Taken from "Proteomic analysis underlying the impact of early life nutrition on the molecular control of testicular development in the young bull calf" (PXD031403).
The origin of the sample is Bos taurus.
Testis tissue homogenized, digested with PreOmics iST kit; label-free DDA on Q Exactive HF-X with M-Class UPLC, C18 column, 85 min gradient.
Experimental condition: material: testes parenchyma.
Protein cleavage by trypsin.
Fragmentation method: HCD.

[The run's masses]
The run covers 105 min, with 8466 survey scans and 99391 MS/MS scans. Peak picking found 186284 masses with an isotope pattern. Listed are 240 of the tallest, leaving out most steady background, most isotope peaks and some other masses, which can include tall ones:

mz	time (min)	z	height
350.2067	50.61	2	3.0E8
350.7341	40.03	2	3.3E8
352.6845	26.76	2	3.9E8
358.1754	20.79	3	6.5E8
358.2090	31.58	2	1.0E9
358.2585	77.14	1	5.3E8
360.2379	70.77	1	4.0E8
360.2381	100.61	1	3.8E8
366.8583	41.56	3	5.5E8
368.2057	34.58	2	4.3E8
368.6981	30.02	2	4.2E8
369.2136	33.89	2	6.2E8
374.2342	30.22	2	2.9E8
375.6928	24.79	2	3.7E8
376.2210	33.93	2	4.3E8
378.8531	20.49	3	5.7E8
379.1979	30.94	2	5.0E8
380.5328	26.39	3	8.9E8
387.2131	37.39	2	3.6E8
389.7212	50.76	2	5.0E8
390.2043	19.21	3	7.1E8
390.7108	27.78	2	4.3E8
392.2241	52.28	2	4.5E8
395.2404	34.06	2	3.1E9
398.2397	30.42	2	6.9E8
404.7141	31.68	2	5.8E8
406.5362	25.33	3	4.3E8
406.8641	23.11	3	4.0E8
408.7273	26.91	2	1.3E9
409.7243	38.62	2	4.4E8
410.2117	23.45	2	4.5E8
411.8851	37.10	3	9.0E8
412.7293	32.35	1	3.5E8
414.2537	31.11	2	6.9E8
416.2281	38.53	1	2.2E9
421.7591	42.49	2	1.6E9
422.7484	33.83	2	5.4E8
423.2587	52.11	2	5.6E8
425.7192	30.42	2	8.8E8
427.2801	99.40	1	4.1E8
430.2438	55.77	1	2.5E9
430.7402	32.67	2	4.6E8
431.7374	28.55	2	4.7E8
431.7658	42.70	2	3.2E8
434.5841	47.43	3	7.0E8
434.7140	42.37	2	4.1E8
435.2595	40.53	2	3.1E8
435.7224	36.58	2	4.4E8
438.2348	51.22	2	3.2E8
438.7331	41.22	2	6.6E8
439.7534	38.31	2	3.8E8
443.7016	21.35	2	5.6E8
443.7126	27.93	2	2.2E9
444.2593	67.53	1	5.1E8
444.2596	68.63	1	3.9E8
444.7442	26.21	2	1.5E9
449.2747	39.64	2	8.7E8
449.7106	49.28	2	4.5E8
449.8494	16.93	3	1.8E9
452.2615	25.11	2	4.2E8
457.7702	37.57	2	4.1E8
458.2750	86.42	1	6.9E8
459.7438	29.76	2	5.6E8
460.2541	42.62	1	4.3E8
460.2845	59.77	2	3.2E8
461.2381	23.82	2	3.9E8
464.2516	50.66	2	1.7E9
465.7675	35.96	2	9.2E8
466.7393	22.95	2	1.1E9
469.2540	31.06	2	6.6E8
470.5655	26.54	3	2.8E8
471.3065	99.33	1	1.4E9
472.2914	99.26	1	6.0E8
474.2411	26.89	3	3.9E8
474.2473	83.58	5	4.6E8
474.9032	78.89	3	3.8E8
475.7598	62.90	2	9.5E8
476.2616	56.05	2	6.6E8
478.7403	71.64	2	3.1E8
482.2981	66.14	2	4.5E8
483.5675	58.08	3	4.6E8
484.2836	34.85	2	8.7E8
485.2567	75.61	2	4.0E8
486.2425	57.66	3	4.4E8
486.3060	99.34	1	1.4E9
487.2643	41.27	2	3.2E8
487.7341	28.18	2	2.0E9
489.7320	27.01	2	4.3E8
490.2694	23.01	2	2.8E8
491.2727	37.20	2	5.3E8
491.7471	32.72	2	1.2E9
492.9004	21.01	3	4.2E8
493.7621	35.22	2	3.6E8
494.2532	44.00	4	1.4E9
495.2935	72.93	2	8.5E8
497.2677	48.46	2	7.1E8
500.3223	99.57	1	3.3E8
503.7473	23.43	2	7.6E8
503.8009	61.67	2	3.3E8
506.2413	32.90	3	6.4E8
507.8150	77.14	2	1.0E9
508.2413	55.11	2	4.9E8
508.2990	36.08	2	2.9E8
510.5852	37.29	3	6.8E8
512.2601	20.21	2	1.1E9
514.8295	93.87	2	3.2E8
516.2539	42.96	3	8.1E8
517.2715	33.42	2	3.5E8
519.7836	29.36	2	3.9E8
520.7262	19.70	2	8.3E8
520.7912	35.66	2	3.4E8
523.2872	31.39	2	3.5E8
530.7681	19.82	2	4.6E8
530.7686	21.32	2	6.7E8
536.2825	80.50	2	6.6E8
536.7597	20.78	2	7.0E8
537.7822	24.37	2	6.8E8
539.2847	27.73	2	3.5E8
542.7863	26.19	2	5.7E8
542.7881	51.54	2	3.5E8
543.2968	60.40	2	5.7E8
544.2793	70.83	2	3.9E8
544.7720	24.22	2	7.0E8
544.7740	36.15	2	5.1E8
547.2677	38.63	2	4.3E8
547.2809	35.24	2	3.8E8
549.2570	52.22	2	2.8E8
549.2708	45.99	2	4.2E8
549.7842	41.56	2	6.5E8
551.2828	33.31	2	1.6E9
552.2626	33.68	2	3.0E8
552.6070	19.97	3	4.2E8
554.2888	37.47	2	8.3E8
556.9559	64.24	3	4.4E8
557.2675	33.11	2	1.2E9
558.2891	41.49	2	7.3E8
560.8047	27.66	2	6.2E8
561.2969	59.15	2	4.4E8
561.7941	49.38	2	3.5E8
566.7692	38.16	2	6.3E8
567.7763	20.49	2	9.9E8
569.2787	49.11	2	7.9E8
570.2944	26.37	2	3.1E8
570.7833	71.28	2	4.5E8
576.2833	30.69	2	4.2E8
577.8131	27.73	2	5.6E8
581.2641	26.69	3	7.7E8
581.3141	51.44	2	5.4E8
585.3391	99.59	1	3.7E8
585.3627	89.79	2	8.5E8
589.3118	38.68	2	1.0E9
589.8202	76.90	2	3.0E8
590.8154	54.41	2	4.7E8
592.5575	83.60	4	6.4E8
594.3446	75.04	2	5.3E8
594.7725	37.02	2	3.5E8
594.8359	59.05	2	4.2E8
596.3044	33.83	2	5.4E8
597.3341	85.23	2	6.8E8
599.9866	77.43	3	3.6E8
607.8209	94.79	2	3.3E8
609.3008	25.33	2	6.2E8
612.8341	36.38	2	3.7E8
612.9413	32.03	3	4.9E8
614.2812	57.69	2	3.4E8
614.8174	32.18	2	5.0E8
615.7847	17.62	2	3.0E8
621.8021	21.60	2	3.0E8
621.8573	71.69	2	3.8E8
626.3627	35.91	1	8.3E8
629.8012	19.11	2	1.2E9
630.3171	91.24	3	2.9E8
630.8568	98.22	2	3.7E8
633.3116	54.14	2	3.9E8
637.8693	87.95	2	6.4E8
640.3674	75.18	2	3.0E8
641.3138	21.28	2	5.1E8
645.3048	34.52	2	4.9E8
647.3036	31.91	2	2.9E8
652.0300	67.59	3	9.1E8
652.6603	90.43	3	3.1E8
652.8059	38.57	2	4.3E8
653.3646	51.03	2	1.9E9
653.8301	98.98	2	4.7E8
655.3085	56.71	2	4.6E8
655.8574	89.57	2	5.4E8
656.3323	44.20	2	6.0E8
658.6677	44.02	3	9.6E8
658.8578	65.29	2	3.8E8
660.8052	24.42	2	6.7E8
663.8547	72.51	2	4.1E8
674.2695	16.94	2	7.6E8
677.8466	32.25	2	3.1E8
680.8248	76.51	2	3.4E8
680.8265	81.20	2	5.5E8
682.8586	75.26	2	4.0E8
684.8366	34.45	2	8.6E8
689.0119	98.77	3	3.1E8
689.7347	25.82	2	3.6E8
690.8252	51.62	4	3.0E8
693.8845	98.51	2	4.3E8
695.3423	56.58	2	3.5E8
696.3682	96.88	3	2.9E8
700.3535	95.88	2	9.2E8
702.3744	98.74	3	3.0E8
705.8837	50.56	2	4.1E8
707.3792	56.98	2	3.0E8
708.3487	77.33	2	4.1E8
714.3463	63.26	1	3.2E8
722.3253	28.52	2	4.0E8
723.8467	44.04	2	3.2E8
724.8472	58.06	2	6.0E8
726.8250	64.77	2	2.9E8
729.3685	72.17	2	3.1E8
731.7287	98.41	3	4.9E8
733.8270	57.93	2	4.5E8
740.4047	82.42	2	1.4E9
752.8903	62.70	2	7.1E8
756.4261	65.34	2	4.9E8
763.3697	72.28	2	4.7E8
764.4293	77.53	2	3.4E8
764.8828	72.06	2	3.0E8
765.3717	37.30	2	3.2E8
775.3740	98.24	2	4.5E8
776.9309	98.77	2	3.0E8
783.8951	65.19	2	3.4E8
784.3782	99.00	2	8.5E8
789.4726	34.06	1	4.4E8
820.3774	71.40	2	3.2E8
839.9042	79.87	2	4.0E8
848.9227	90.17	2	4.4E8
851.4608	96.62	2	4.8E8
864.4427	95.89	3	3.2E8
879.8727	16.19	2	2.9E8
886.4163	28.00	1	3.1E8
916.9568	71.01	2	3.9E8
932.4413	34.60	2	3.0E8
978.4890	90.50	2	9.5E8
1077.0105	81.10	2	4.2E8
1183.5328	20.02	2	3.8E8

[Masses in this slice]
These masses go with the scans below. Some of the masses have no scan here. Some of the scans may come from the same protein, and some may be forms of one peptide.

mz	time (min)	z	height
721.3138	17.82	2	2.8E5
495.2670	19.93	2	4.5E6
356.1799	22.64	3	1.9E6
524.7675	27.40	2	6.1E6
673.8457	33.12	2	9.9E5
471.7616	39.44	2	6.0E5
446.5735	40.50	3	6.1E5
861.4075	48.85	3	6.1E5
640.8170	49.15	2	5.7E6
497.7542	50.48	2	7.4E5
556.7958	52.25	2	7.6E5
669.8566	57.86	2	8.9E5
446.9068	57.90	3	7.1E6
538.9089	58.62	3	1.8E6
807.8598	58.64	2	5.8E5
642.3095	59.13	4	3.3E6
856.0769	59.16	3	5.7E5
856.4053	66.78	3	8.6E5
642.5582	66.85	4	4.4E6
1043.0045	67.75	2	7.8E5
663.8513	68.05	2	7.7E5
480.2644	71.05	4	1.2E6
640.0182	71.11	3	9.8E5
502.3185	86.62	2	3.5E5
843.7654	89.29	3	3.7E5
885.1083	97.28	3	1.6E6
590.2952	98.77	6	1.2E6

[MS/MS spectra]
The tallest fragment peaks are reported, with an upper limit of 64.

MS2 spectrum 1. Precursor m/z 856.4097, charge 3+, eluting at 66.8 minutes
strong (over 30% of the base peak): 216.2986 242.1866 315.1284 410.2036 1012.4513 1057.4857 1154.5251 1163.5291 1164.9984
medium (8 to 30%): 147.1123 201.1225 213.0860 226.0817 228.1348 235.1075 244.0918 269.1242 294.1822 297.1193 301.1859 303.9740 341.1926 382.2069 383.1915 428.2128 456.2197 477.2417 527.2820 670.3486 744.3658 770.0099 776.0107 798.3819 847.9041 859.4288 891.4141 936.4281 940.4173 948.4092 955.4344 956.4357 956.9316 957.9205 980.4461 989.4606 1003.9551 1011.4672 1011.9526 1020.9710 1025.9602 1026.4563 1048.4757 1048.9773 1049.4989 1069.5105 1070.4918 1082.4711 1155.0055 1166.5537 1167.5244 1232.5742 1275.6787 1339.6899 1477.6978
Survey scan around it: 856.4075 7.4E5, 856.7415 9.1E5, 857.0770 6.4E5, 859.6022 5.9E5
Assignment: ENALVQMADGSQAQLAM[+15.9949]SHLN[+0.9840]GHK 90%
Marked peaks:
y1: 147.1123
b2-H2O: 226.0817
b2: 244.0918
b3-H2O: 297.1193
b3: 315.1284
y3: 341.1926
b4-H2O: 410.2036
b4: 428.2128
y4: 456.2197
b5: 527.2820
y15++: 798.3819
y17++: 891.4141
y18++: 956.9316
y9: 1011.4672
y19-H2O++: 1011.9526
y19++: 1020.9710
y20++: 1070.4918

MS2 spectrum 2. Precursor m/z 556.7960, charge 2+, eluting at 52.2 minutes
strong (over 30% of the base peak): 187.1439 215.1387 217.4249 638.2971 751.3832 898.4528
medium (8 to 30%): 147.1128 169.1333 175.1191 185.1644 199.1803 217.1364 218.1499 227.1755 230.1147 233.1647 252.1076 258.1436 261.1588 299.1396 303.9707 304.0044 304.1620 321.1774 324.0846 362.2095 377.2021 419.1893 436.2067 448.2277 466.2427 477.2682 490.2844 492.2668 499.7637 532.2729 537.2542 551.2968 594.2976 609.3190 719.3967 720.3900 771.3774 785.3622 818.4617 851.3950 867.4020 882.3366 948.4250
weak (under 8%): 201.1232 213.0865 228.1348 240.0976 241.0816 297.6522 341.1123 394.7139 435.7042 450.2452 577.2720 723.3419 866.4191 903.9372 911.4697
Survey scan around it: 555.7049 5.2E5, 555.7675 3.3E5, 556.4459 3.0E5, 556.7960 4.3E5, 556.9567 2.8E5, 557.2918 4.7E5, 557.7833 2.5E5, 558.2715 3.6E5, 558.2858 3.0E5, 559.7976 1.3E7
Assignment: TLFITTDSSK 99%
Marked peaks:
y1: 147.1128
a2: 187.1439
b2: 215.1387
y3: 321.1774
b3: 362.2095
y4: 436.2067
y5: 537.2542
y6: 638.2971
y7: 751.3832
y8: 898.4528

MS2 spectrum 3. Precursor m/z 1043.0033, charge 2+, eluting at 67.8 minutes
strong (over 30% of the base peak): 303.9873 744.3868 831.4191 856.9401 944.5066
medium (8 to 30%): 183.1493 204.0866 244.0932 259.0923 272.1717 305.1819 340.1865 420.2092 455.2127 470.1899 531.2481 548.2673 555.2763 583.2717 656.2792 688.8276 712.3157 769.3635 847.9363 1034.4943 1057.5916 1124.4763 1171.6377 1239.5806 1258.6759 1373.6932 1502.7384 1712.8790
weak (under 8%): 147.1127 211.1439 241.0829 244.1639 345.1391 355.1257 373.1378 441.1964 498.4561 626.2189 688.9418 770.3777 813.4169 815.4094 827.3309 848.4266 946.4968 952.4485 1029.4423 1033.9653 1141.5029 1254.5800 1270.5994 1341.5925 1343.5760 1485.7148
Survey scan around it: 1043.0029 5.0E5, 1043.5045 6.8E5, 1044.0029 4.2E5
Assignment: GGEEPIEDSNILSPVQDGTK 99%
Marked peaks:
y1: 147.1127
internal PI-CO: 183.1493
internal PI: 211.1439
internal EE-H2O: 241.0829
b3: 244.0932
internal EE: 259.0923
y3: 305.1819
internal EPI: 340.1865
a4: 345.1391
b4-H2O: 355.1257
b4: 373.1378
y4: 420.2092
internal PIED: 455.2127
b5: 470.1899
y5-NH3: 531.2481
y5: 548.2673
a6: 555.2763
b6: 583.2717
b7: 712.3157
y7: 744.3868
y8-H2O: 813.4169
b8: 827.3309
y8: 831.4191
y16-H2O++: 847.9363
y16-NH3++: 848.4266
y16++: 856.9401
y9: 944.5066
parent-NH3++: 1034.4943
y10: 1057.5916
b11-NH3: 1124.4763
b11: 1141.5029
y11: 1171.6377
b12: 1254.5800
y12: 1258.6759
y13: 1373.6932
y14-NH3: 1485.7148
y14: 1502.7384
y16: 1712.8790

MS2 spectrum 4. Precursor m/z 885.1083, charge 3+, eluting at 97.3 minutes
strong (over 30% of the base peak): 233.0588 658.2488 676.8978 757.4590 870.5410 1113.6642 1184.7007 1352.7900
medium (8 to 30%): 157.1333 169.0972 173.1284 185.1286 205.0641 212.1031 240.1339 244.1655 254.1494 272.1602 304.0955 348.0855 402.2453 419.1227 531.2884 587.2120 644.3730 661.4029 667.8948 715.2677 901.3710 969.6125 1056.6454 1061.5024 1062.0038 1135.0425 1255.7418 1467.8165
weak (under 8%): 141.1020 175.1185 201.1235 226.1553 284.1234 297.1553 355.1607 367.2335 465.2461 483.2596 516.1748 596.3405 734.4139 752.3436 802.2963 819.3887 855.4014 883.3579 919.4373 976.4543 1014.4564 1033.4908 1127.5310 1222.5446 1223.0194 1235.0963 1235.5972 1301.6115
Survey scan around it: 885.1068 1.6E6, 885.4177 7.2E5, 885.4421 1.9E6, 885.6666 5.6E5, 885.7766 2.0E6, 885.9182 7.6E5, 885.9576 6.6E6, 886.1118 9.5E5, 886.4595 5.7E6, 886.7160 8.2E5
Assignment: LASLFGLDQAAAGHGNEFFQYTAPK 90%
Marked peaks:
a2: 157.1333
b2: 185.1286
y2-H2O: 226.1553
y2: 244.1655
b3-H2O: 254.1494
b3: 272.1602
b4-H2O: 367.2335
y15++: 819.3887
y18++: 976.4543
y20++: 1061.5024
y20++ 13C: 1062.0038
y21++: 1135.0425
y23++: 1235.0963
y23++ 13C: 1235.5972
y11: 1301.6115

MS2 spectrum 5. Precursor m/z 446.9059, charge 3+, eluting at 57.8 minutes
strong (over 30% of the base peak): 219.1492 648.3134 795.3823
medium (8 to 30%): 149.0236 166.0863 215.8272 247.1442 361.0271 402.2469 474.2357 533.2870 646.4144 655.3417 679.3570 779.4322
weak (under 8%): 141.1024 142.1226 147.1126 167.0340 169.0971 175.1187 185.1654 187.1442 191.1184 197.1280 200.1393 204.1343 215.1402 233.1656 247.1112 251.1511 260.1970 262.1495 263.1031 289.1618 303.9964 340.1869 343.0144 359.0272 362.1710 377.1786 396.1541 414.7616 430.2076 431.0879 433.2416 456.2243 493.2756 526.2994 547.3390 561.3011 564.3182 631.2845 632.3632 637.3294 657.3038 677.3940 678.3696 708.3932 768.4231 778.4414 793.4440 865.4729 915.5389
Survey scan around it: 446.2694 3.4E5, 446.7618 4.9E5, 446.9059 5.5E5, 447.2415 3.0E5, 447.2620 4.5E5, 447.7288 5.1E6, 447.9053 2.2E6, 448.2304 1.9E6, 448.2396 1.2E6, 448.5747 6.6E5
Assignment: PAFGTPLEEHLK 90%
Marked peaks:
a2: 141.1024
y1: 147.1126
b2: 169.0971
y2: 260.1970
y7++: 433.2416
b5-H2O: 456.2243
b5: 474.2357
y4: 526.2994
y5-H2O: 637.3294
y5: 655.3417
y6: 768.4231
y7: 865.4729

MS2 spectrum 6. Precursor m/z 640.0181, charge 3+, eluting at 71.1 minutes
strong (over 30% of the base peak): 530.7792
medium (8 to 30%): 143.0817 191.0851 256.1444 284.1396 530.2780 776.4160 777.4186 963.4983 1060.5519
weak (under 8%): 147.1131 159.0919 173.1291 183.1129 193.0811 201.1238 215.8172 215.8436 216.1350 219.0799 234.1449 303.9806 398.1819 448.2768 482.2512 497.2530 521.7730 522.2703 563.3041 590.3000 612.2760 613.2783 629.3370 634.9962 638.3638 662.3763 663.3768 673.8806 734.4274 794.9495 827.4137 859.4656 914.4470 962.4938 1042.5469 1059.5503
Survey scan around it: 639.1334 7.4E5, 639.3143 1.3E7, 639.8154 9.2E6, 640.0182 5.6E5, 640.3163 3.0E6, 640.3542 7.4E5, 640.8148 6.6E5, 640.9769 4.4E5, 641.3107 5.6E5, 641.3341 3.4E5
Assignment: VTEELAAATAQVSHLHLK 90%
Marked peaks:
y1: 147.1131
a2: 173.1291
b2-H2O: 183.1129
b2: 201.1238
y12++: 638.3638
y13++: 673.8806
y6: 734.4274
y15++: 794.9495
y16++: 859.4656

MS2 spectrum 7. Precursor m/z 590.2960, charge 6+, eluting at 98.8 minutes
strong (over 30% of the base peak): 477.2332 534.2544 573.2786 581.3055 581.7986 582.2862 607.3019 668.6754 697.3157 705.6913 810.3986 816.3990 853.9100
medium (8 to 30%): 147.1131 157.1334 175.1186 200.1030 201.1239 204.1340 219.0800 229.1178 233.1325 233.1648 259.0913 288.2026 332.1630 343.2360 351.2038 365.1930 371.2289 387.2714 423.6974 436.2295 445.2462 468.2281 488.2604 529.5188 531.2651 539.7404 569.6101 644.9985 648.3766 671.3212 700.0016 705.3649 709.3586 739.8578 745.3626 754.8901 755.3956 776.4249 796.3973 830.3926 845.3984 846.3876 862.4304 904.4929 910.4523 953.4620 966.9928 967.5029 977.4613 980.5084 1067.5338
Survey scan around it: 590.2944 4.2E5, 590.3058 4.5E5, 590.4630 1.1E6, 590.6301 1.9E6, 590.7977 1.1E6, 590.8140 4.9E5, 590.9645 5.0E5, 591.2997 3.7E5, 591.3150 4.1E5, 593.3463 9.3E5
Assignment: M[+15.9949]ALIQM[+15.9949]GSVEEAIQALIDLHNHDLGENHHLR 99%
Marked peaks:
y1: 175.1186
b2: 219.0800
y2: 288.2026
b3: 332.1630
internal LHN: 365.1930
b4: 445.2462
y8++: 488.2604
y13+++: 531.2651
y14+++: 569.6101
y15+++: 607.3019
y16+++: 644.9985
y17+++: 668.6754
y11++: 671.3212
y12++: 739.8578
y13++: 796.3973
b22+++: 816.3990
y7-NH3: 845.3984
b8-H2O: 846.3876
y14++: 853.9100
y7: 862.4304
y15++: 910.4523
y16++: 966.9928
y16++ 13C: 967.5029
Further peaks fit a co-eluting peptide: ISGLIYEETR/2 at m/z 590.82, with b2 201.1239, b4 371.2289, y4 534.2544, y5 697.3157, y6 810.3986, y8 980.5084, y9 1067.5338

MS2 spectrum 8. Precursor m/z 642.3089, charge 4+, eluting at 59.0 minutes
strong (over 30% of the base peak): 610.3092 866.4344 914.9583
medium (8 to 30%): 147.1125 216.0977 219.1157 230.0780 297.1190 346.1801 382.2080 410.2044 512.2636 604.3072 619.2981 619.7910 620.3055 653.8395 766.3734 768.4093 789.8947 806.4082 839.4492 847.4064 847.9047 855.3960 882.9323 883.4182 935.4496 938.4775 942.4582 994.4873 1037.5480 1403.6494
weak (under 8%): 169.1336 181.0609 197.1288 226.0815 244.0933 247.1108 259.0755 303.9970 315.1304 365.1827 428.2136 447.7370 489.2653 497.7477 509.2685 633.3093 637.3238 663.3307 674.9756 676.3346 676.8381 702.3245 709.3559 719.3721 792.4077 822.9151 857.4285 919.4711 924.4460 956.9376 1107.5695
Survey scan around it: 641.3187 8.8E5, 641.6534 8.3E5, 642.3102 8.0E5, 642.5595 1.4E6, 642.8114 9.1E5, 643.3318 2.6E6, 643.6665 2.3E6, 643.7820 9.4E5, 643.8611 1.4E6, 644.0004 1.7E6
Compared with scan 1, the neutral mass is about 1.00 Da lighter. The peaks in common include that scan's b2, b3, b4 and y1.
Assignment: ENALVQM[+15.9949]ADGSQAQLAMSHLNGHK 90%
Marked peaks:
y1: 147.1125
a2: 216.0977
b2-H2O: 226.0815
b2: 244.0933
b3-H2O: 297.1190
b3: 315.1304
b4-H2O: 410.2044
b4: 428.2136
y9++: 497.7477
b5-H2O: 509.2685
b6-H2O: 637.3238
y12++: 653.8395
y13-NH3++: 709.3559
y15++: 789.8947
y7: 792.4077
y16++: 847.4064
y16++ 13C: 847.9047
b8-H2O: 855.3960
y17++: 882.9323
b9-CH4SO: 924.4460
y9: 994.4873
y10: 1107.5695

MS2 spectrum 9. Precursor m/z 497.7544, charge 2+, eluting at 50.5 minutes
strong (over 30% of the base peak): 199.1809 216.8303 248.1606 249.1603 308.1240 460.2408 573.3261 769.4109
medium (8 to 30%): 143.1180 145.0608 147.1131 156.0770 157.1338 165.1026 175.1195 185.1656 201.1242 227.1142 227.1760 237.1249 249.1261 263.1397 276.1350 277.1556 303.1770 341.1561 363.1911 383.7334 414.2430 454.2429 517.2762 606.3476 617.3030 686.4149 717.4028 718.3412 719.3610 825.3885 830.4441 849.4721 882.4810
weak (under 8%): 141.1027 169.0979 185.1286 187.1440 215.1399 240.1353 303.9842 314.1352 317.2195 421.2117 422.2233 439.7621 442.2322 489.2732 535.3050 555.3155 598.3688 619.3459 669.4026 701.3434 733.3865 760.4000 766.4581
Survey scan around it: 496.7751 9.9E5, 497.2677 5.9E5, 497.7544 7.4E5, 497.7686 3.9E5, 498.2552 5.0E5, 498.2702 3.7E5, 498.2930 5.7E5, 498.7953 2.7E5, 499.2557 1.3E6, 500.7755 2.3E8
Assignment: YLTYLNAH 99%
Marked peaks:
y1: 156.0770
y2: 227.1142
a2: 249.1603
b2: 277.1556
y3: 341.1561
y4: 454.2429
y5: 617.3030
y6: 718.3412

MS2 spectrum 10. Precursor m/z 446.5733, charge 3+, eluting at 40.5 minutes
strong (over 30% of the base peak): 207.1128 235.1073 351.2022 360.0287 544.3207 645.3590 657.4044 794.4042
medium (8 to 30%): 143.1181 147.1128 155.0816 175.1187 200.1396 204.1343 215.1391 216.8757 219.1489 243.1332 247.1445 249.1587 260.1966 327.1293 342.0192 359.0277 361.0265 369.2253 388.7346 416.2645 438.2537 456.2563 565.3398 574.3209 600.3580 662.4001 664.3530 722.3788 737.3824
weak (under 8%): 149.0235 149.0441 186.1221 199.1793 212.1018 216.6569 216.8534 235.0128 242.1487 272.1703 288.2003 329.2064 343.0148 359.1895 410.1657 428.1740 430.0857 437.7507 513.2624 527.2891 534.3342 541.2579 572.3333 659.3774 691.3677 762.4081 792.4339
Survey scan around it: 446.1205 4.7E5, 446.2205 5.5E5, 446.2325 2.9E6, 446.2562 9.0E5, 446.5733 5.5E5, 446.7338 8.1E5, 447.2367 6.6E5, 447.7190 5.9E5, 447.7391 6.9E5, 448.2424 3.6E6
Assignment: LELEGHSPSGLAK 90%
Marked peaks:
y1: 147.1128
y2-H2O: 200.1396
a2: 215.1391
b2: 243.1332
y6: 572.3333
y7: 659.3774

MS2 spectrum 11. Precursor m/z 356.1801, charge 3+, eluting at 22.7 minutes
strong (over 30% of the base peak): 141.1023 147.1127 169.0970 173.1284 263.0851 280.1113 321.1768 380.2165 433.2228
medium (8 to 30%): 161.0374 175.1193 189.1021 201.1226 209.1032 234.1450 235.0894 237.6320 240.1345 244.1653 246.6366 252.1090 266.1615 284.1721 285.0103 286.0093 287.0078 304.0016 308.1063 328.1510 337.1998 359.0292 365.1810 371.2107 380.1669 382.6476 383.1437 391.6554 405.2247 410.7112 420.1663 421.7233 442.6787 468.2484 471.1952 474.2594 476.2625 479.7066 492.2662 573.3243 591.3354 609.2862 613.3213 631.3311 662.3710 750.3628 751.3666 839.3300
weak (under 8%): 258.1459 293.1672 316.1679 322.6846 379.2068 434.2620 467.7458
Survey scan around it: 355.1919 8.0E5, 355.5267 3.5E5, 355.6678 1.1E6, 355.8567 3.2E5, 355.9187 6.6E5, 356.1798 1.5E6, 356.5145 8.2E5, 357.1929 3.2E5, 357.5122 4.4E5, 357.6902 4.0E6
Assignment: C[+57.0215]FPAVHAHK 99%
Marked peaks:
y1: 147.1127
y4++: 246.6366
y2-H2O: 266.1615
a2: 280.1113
y2: 284.1721
b2: 308.1063
internal FPA: 316.1679
y3-H2O: 337.1998
internal AVHA: 379.2068
y7++: 380.2165
internal PAVH: 405.2247
y4-H2O: 474.2594
internal PAVHA: 476.2625
y4: 492.2662
y5: 591.3354
internal PAVHAH: 613.3213
y6: 662.3710

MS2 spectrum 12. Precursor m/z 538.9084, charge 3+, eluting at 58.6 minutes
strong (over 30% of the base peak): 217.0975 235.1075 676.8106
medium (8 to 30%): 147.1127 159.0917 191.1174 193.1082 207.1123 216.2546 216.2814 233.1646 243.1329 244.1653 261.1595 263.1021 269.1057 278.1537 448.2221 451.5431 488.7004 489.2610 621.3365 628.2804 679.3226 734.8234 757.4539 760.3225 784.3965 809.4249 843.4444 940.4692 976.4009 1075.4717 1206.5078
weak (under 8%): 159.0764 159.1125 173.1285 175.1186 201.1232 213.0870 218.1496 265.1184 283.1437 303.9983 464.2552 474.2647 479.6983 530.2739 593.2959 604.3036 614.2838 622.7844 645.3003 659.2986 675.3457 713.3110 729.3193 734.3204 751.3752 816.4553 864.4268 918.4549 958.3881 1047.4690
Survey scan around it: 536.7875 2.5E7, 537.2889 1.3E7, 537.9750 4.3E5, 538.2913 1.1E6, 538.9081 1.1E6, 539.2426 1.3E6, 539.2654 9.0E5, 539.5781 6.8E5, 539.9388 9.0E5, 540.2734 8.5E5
Assignment: FDPERFDDESVMK 99%
Marked peaks:
y1: 147.1127
a2: 235.1075
b2: 263.1021
y2: 278.1537
y11+++: 451.5431
y4: 464.2552
internal PERF: 530.2739
y5: 593.2959
y10++: 628.2804
b5: 645.3003
y11++: 676.8106
y12++: 734.3204
y12++ 13C: 734.8234
internal PERFDD: 760.3225

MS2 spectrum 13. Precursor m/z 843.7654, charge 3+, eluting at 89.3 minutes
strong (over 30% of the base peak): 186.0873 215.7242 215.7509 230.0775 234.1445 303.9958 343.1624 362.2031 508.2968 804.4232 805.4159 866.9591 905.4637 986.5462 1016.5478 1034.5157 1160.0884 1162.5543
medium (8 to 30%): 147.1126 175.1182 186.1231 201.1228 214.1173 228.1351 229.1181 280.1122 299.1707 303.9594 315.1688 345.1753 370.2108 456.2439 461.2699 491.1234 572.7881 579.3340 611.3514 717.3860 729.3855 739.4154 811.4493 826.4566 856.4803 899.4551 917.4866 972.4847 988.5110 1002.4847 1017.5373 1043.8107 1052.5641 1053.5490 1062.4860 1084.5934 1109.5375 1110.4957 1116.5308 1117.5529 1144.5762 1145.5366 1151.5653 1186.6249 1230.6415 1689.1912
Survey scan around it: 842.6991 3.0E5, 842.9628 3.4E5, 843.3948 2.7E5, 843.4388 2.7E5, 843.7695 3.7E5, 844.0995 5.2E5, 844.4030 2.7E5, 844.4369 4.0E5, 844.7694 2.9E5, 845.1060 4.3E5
Assignment: GQLAQLQAELSEVQETSQQVQSK 99%
Marked peaks:
y1: 147.1126
b2: 186.0873
y2: 234.1445
b3: 299.1707
internal VQS: 315.1688
y3-NH3: 345.1753
y3: 362.2031
b4: 370.2108
y4: 461.2699
y10-H2O++: 572.7881
b6: 611.3514
y6: 717.3860
b7: 739.4154
y7: 804.4232
y8: 905.4637
y9: 1034.5157
b10: 1052.5641
y10-H2O: 1144.5762
y10-NH3: 1145.5366
y10: 1162.5543

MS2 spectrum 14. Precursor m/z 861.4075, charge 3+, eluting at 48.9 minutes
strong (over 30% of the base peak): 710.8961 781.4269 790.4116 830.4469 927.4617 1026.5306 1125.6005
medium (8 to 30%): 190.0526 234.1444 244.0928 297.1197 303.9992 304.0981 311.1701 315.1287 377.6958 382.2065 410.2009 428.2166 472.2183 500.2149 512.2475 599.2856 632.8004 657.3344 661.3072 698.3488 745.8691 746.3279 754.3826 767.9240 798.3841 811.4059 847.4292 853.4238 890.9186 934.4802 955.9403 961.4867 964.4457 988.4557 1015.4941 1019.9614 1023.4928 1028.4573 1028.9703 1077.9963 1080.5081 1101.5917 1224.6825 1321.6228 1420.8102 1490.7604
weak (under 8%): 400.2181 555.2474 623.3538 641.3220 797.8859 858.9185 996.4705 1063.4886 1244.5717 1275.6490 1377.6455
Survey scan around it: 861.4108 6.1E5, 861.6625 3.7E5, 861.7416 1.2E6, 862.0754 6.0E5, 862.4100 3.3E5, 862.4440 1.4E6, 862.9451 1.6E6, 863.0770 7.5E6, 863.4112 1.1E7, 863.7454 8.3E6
Relative to scan 8, the neutral mass is about 15.99 Da heavier. The peaks in common include that scan's b2, b3 and b4. Shifted by that mass, divided by the ion's charge: scan 8's y15++ to 797.8859, y17++ to 890.9186.
Assignment: ENALVQM[+15.9949]ADGSQAQLAM[+15.9949]SHLNGHK 90%
Marked peaks:
b2: 244.0928
b3-H2O: 297.1197
b3: 315.1287
a4: 400.2181
b4-H2O: 410.2009
b4: 428.2166
y15++: 797.8859
y15++ 13C: 798.3841
y17-CH4SO++: 858.9185
y17++: 890.9186
y18-NH3++: 955.9403
y18++: 964.4457
b9: 988.4557
y19-CH4SO++: 996.4705
y19-NH3++: 1019.9614
y19++: 1028.4573
y20++: 1077.9963

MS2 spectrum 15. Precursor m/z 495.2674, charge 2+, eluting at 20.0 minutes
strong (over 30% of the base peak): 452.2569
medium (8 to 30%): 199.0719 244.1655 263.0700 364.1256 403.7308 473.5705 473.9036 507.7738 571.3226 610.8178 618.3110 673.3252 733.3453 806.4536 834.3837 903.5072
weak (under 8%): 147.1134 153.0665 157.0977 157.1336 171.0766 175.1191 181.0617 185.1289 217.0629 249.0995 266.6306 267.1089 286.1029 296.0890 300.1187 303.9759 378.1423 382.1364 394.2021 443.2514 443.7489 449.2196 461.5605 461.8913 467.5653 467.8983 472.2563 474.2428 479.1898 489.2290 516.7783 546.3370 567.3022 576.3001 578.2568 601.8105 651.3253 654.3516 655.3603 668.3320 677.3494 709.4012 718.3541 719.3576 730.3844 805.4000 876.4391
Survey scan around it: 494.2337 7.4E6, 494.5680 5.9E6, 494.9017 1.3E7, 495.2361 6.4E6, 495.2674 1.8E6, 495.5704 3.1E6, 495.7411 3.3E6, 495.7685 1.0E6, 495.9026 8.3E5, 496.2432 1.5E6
Assignment: LAQTSDINK 90%
Marked peaks:
y1: 147.1134
a2: 157.1336
b2: 185.1289
y7-H2O++: 394.2021
y5: 576.3001
y6: 677.3494
y7: 805.4000
y8: 876.4391

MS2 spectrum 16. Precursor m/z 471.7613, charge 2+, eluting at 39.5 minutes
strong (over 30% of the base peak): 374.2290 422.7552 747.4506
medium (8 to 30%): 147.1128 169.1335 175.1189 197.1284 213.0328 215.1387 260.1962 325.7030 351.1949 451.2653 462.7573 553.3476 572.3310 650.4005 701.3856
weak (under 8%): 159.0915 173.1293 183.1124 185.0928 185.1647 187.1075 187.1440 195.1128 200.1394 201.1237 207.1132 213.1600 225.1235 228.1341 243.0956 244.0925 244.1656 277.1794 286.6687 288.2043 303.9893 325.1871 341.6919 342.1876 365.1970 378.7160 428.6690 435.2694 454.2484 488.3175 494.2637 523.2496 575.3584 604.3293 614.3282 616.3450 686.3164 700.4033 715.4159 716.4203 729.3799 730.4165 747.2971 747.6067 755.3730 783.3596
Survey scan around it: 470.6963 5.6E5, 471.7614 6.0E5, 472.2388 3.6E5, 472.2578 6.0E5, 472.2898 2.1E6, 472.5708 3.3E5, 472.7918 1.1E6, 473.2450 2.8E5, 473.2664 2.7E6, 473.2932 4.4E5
Assignment: ELQHFLR 90%
Marked peaks:
y1: 175.1189
a2: 215.1387
b2-H2O: 225.1235
y4++: 286.6687
y2: 288.2043
y5-NH3++: 342.1876
y3: 435.2694
parent-H2O++: 462.7573
y4: 572.3310

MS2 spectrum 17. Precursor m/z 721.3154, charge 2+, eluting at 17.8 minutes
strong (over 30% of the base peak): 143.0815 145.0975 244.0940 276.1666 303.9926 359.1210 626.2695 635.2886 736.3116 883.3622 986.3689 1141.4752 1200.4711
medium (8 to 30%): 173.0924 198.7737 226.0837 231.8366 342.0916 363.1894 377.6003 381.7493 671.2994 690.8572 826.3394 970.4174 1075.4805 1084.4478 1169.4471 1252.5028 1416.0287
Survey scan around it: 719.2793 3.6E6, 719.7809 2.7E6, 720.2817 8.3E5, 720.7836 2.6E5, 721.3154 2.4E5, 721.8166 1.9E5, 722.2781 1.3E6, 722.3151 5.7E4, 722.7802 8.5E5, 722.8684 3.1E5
Assignment: TAQGGGSFSGQDSDK 90%
Marked peaks:
a2: 145.0975
b2: 173.0924
y13-H2O++: 626.2695
y7: 736.3116
y8: 883.3622
y9: 970.4174
y11: 1084.4478
y12: 1141.4752
y13-NH3: 1252.5028

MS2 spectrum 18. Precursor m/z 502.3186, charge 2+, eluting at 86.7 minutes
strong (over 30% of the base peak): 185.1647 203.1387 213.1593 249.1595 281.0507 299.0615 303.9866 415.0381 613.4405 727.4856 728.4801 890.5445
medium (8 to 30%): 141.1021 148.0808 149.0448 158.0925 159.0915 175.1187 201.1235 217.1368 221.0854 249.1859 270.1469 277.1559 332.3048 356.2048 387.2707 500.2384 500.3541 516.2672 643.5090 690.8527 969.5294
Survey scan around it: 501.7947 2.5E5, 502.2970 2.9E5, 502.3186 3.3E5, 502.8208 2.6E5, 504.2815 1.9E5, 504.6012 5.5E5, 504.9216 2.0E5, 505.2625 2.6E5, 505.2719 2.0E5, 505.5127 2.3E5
Assignment: LYNLLLVR 99%
Marked peaks:
y1-NH3: 158.0925
y1: 175.1187
a2: 249.1595
b2: 277.1559
y3: 387.2707
y4: 500.3541
y5: 613.4405
y6: 727.4856
y7: 890.5445

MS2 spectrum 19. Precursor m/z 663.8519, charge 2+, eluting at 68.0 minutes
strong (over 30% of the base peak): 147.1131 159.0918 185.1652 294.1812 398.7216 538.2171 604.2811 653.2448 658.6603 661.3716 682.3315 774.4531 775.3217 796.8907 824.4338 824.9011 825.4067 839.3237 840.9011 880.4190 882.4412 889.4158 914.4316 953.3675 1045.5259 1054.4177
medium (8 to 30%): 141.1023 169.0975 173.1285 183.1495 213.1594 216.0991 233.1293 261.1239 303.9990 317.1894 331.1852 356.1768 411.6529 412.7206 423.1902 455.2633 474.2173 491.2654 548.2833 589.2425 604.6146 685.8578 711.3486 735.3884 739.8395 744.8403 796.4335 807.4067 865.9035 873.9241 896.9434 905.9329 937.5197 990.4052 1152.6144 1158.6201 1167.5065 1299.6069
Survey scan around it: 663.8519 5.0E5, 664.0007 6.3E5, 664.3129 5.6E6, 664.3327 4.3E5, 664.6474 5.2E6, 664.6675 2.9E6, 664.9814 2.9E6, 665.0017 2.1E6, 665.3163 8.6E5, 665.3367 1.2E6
Assignment: APIYFSTGLTEK 90%
Marked peaks:
a2: 141.1023
y1: 147.1131
b2: 169.0975
y7: 735.3884
y9: 1045.5259
y10: 1158.6201

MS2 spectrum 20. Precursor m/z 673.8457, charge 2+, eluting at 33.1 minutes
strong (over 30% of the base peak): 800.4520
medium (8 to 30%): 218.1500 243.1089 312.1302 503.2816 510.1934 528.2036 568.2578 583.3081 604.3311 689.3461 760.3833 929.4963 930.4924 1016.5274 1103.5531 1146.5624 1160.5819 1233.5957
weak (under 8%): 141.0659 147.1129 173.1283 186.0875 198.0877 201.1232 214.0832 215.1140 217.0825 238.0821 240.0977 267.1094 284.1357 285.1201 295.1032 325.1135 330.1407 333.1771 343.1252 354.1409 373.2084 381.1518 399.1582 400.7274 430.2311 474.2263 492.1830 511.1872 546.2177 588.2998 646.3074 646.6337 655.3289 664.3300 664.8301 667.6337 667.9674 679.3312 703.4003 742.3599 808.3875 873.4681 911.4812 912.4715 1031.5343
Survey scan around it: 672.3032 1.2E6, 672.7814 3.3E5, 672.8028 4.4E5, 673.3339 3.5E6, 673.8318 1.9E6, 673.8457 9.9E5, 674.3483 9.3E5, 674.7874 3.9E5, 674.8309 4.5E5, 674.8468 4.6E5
Assignment: ISDTGLATGTGPEK 99%
Marked peaks:
y1: 147.1129
a2: 173.1283
b2: 201.1232
y3: 373.2084
y4: 430.2311
y6: 588.2998
y7: 689.3461
y8: 760.3833
y9: 873.4681
y10-H2O: 912.4715
y10: 930.4924
y11: 1031.5343
y12: 1146.5624
y13: 1233.5957

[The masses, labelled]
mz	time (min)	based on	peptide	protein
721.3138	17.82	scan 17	TAQGGGSFSGQDSDK	a variant or close relative of ITPR2
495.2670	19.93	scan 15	LAQTSDINK	ARHGAP17
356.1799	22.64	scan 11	C[+57.0215]FPAVHAHK	SLC44A2
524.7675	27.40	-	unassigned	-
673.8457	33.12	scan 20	ISDTGLATGTGPEK	KDM3B
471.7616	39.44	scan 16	ELQHFLR	ITPR2
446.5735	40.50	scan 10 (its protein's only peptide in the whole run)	LELEGHSPSGLAK	Caspase-15 (Q3T2L0) (rests on one peptide)
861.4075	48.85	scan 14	ENALVQM[+15.9949]ADGSQAQLAM[+15.9949]SHLNGHK	PTBP1
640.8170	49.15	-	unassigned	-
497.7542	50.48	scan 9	YLTYLNAH	SLC44A2
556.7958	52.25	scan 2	TLFITTDSSK	KDM3B
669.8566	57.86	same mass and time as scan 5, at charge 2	PAFGTPLEEHLK	ARHGAP17
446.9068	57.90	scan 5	PAFGTPLEEHLK	ARHGAP17
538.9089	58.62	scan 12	FDPERFDDESVMK	CYP20A1
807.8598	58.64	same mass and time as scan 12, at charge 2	FDPERFDDESVMK	CYP20A1
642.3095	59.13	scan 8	ENALVQM[+15.9949]ADGSQAQLAMSHLNGHK	PTBP1
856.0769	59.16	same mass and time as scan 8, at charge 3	ENALVQM[+15.9949]ADGSQAQLAMSHLNGHK	PTBP1
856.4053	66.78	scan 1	ENALVQMADGSQAQLAM[+15.9949]SHLN[+0.9840]GHK	PTBP1
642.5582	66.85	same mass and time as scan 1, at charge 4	ENALVQMADGSQAQLAM[+15.9949]SHLN[+0.9840]GHK	PTBP1
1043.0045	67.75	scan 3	GGEEPIEDSNILSPVQDGTK	ITPR2
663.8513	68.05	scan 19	APIYFSTGLTEK	INTS11
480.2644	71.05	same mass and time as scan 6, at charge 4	VTEELAAATAQVSHLHLK	FKBP15
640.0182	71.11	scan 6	VTEELAAATAQVSHLHLK	FKBP15
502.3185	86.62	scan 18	LYNLLLVR	USP15
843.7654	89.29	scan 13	GQLAQLQAELSEVQETSQQVQSK	FKBP15
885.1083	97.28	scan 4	LASLFGLDQAAAGHGNEFFQYTAPK	FKBP15
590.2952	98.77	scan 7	M[+15.9949]ALIQM[+15.9949]GSVEEAIQALIDLHNHDLGENHHLR	PTBP1

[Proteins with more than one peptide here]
- Scans 1, 7, 8 and 14: 2 peptides of Polypyrimidine tract-binding protein 1 (PTBP1, Q8WN55). These scans cover residues 401-424 and 519-549 of its 557 residues.
- Scans 2 and 20: 2 peptides of Lysine-specific demethylase (KDM3B, E1BE97). These scans cover residues 438-451 and 689-698 of its 1769 residues.
- Scans 3, 16 and 17: 3 peptides of Inositol 1,4,5-trisphosphate-gated calcium channel ITPR2 (ITPR2, Q8WN96) or of its close relatives.
- Scans 4, 6 and 13: 3 peptides of peptidylprolyl isomerase (FKBP15, A0AAA9TG77). These scans cover residues 21-45, 641-658 and 685-707 of its 1193 residues.
- Scans 5 and 15: 2 peptides of Rho GTPase-activating protein 17 (ARHGAP17, F1N458). These scans cover residues 248-259 and 385-393 of its 871 residues.
- Scans 9 and 11: 2 peptides of Choline transporter-like protein 2 (SLC44A2, A5D7H3). These scans cover residues 120-127 and 172-180 of its 706 residues.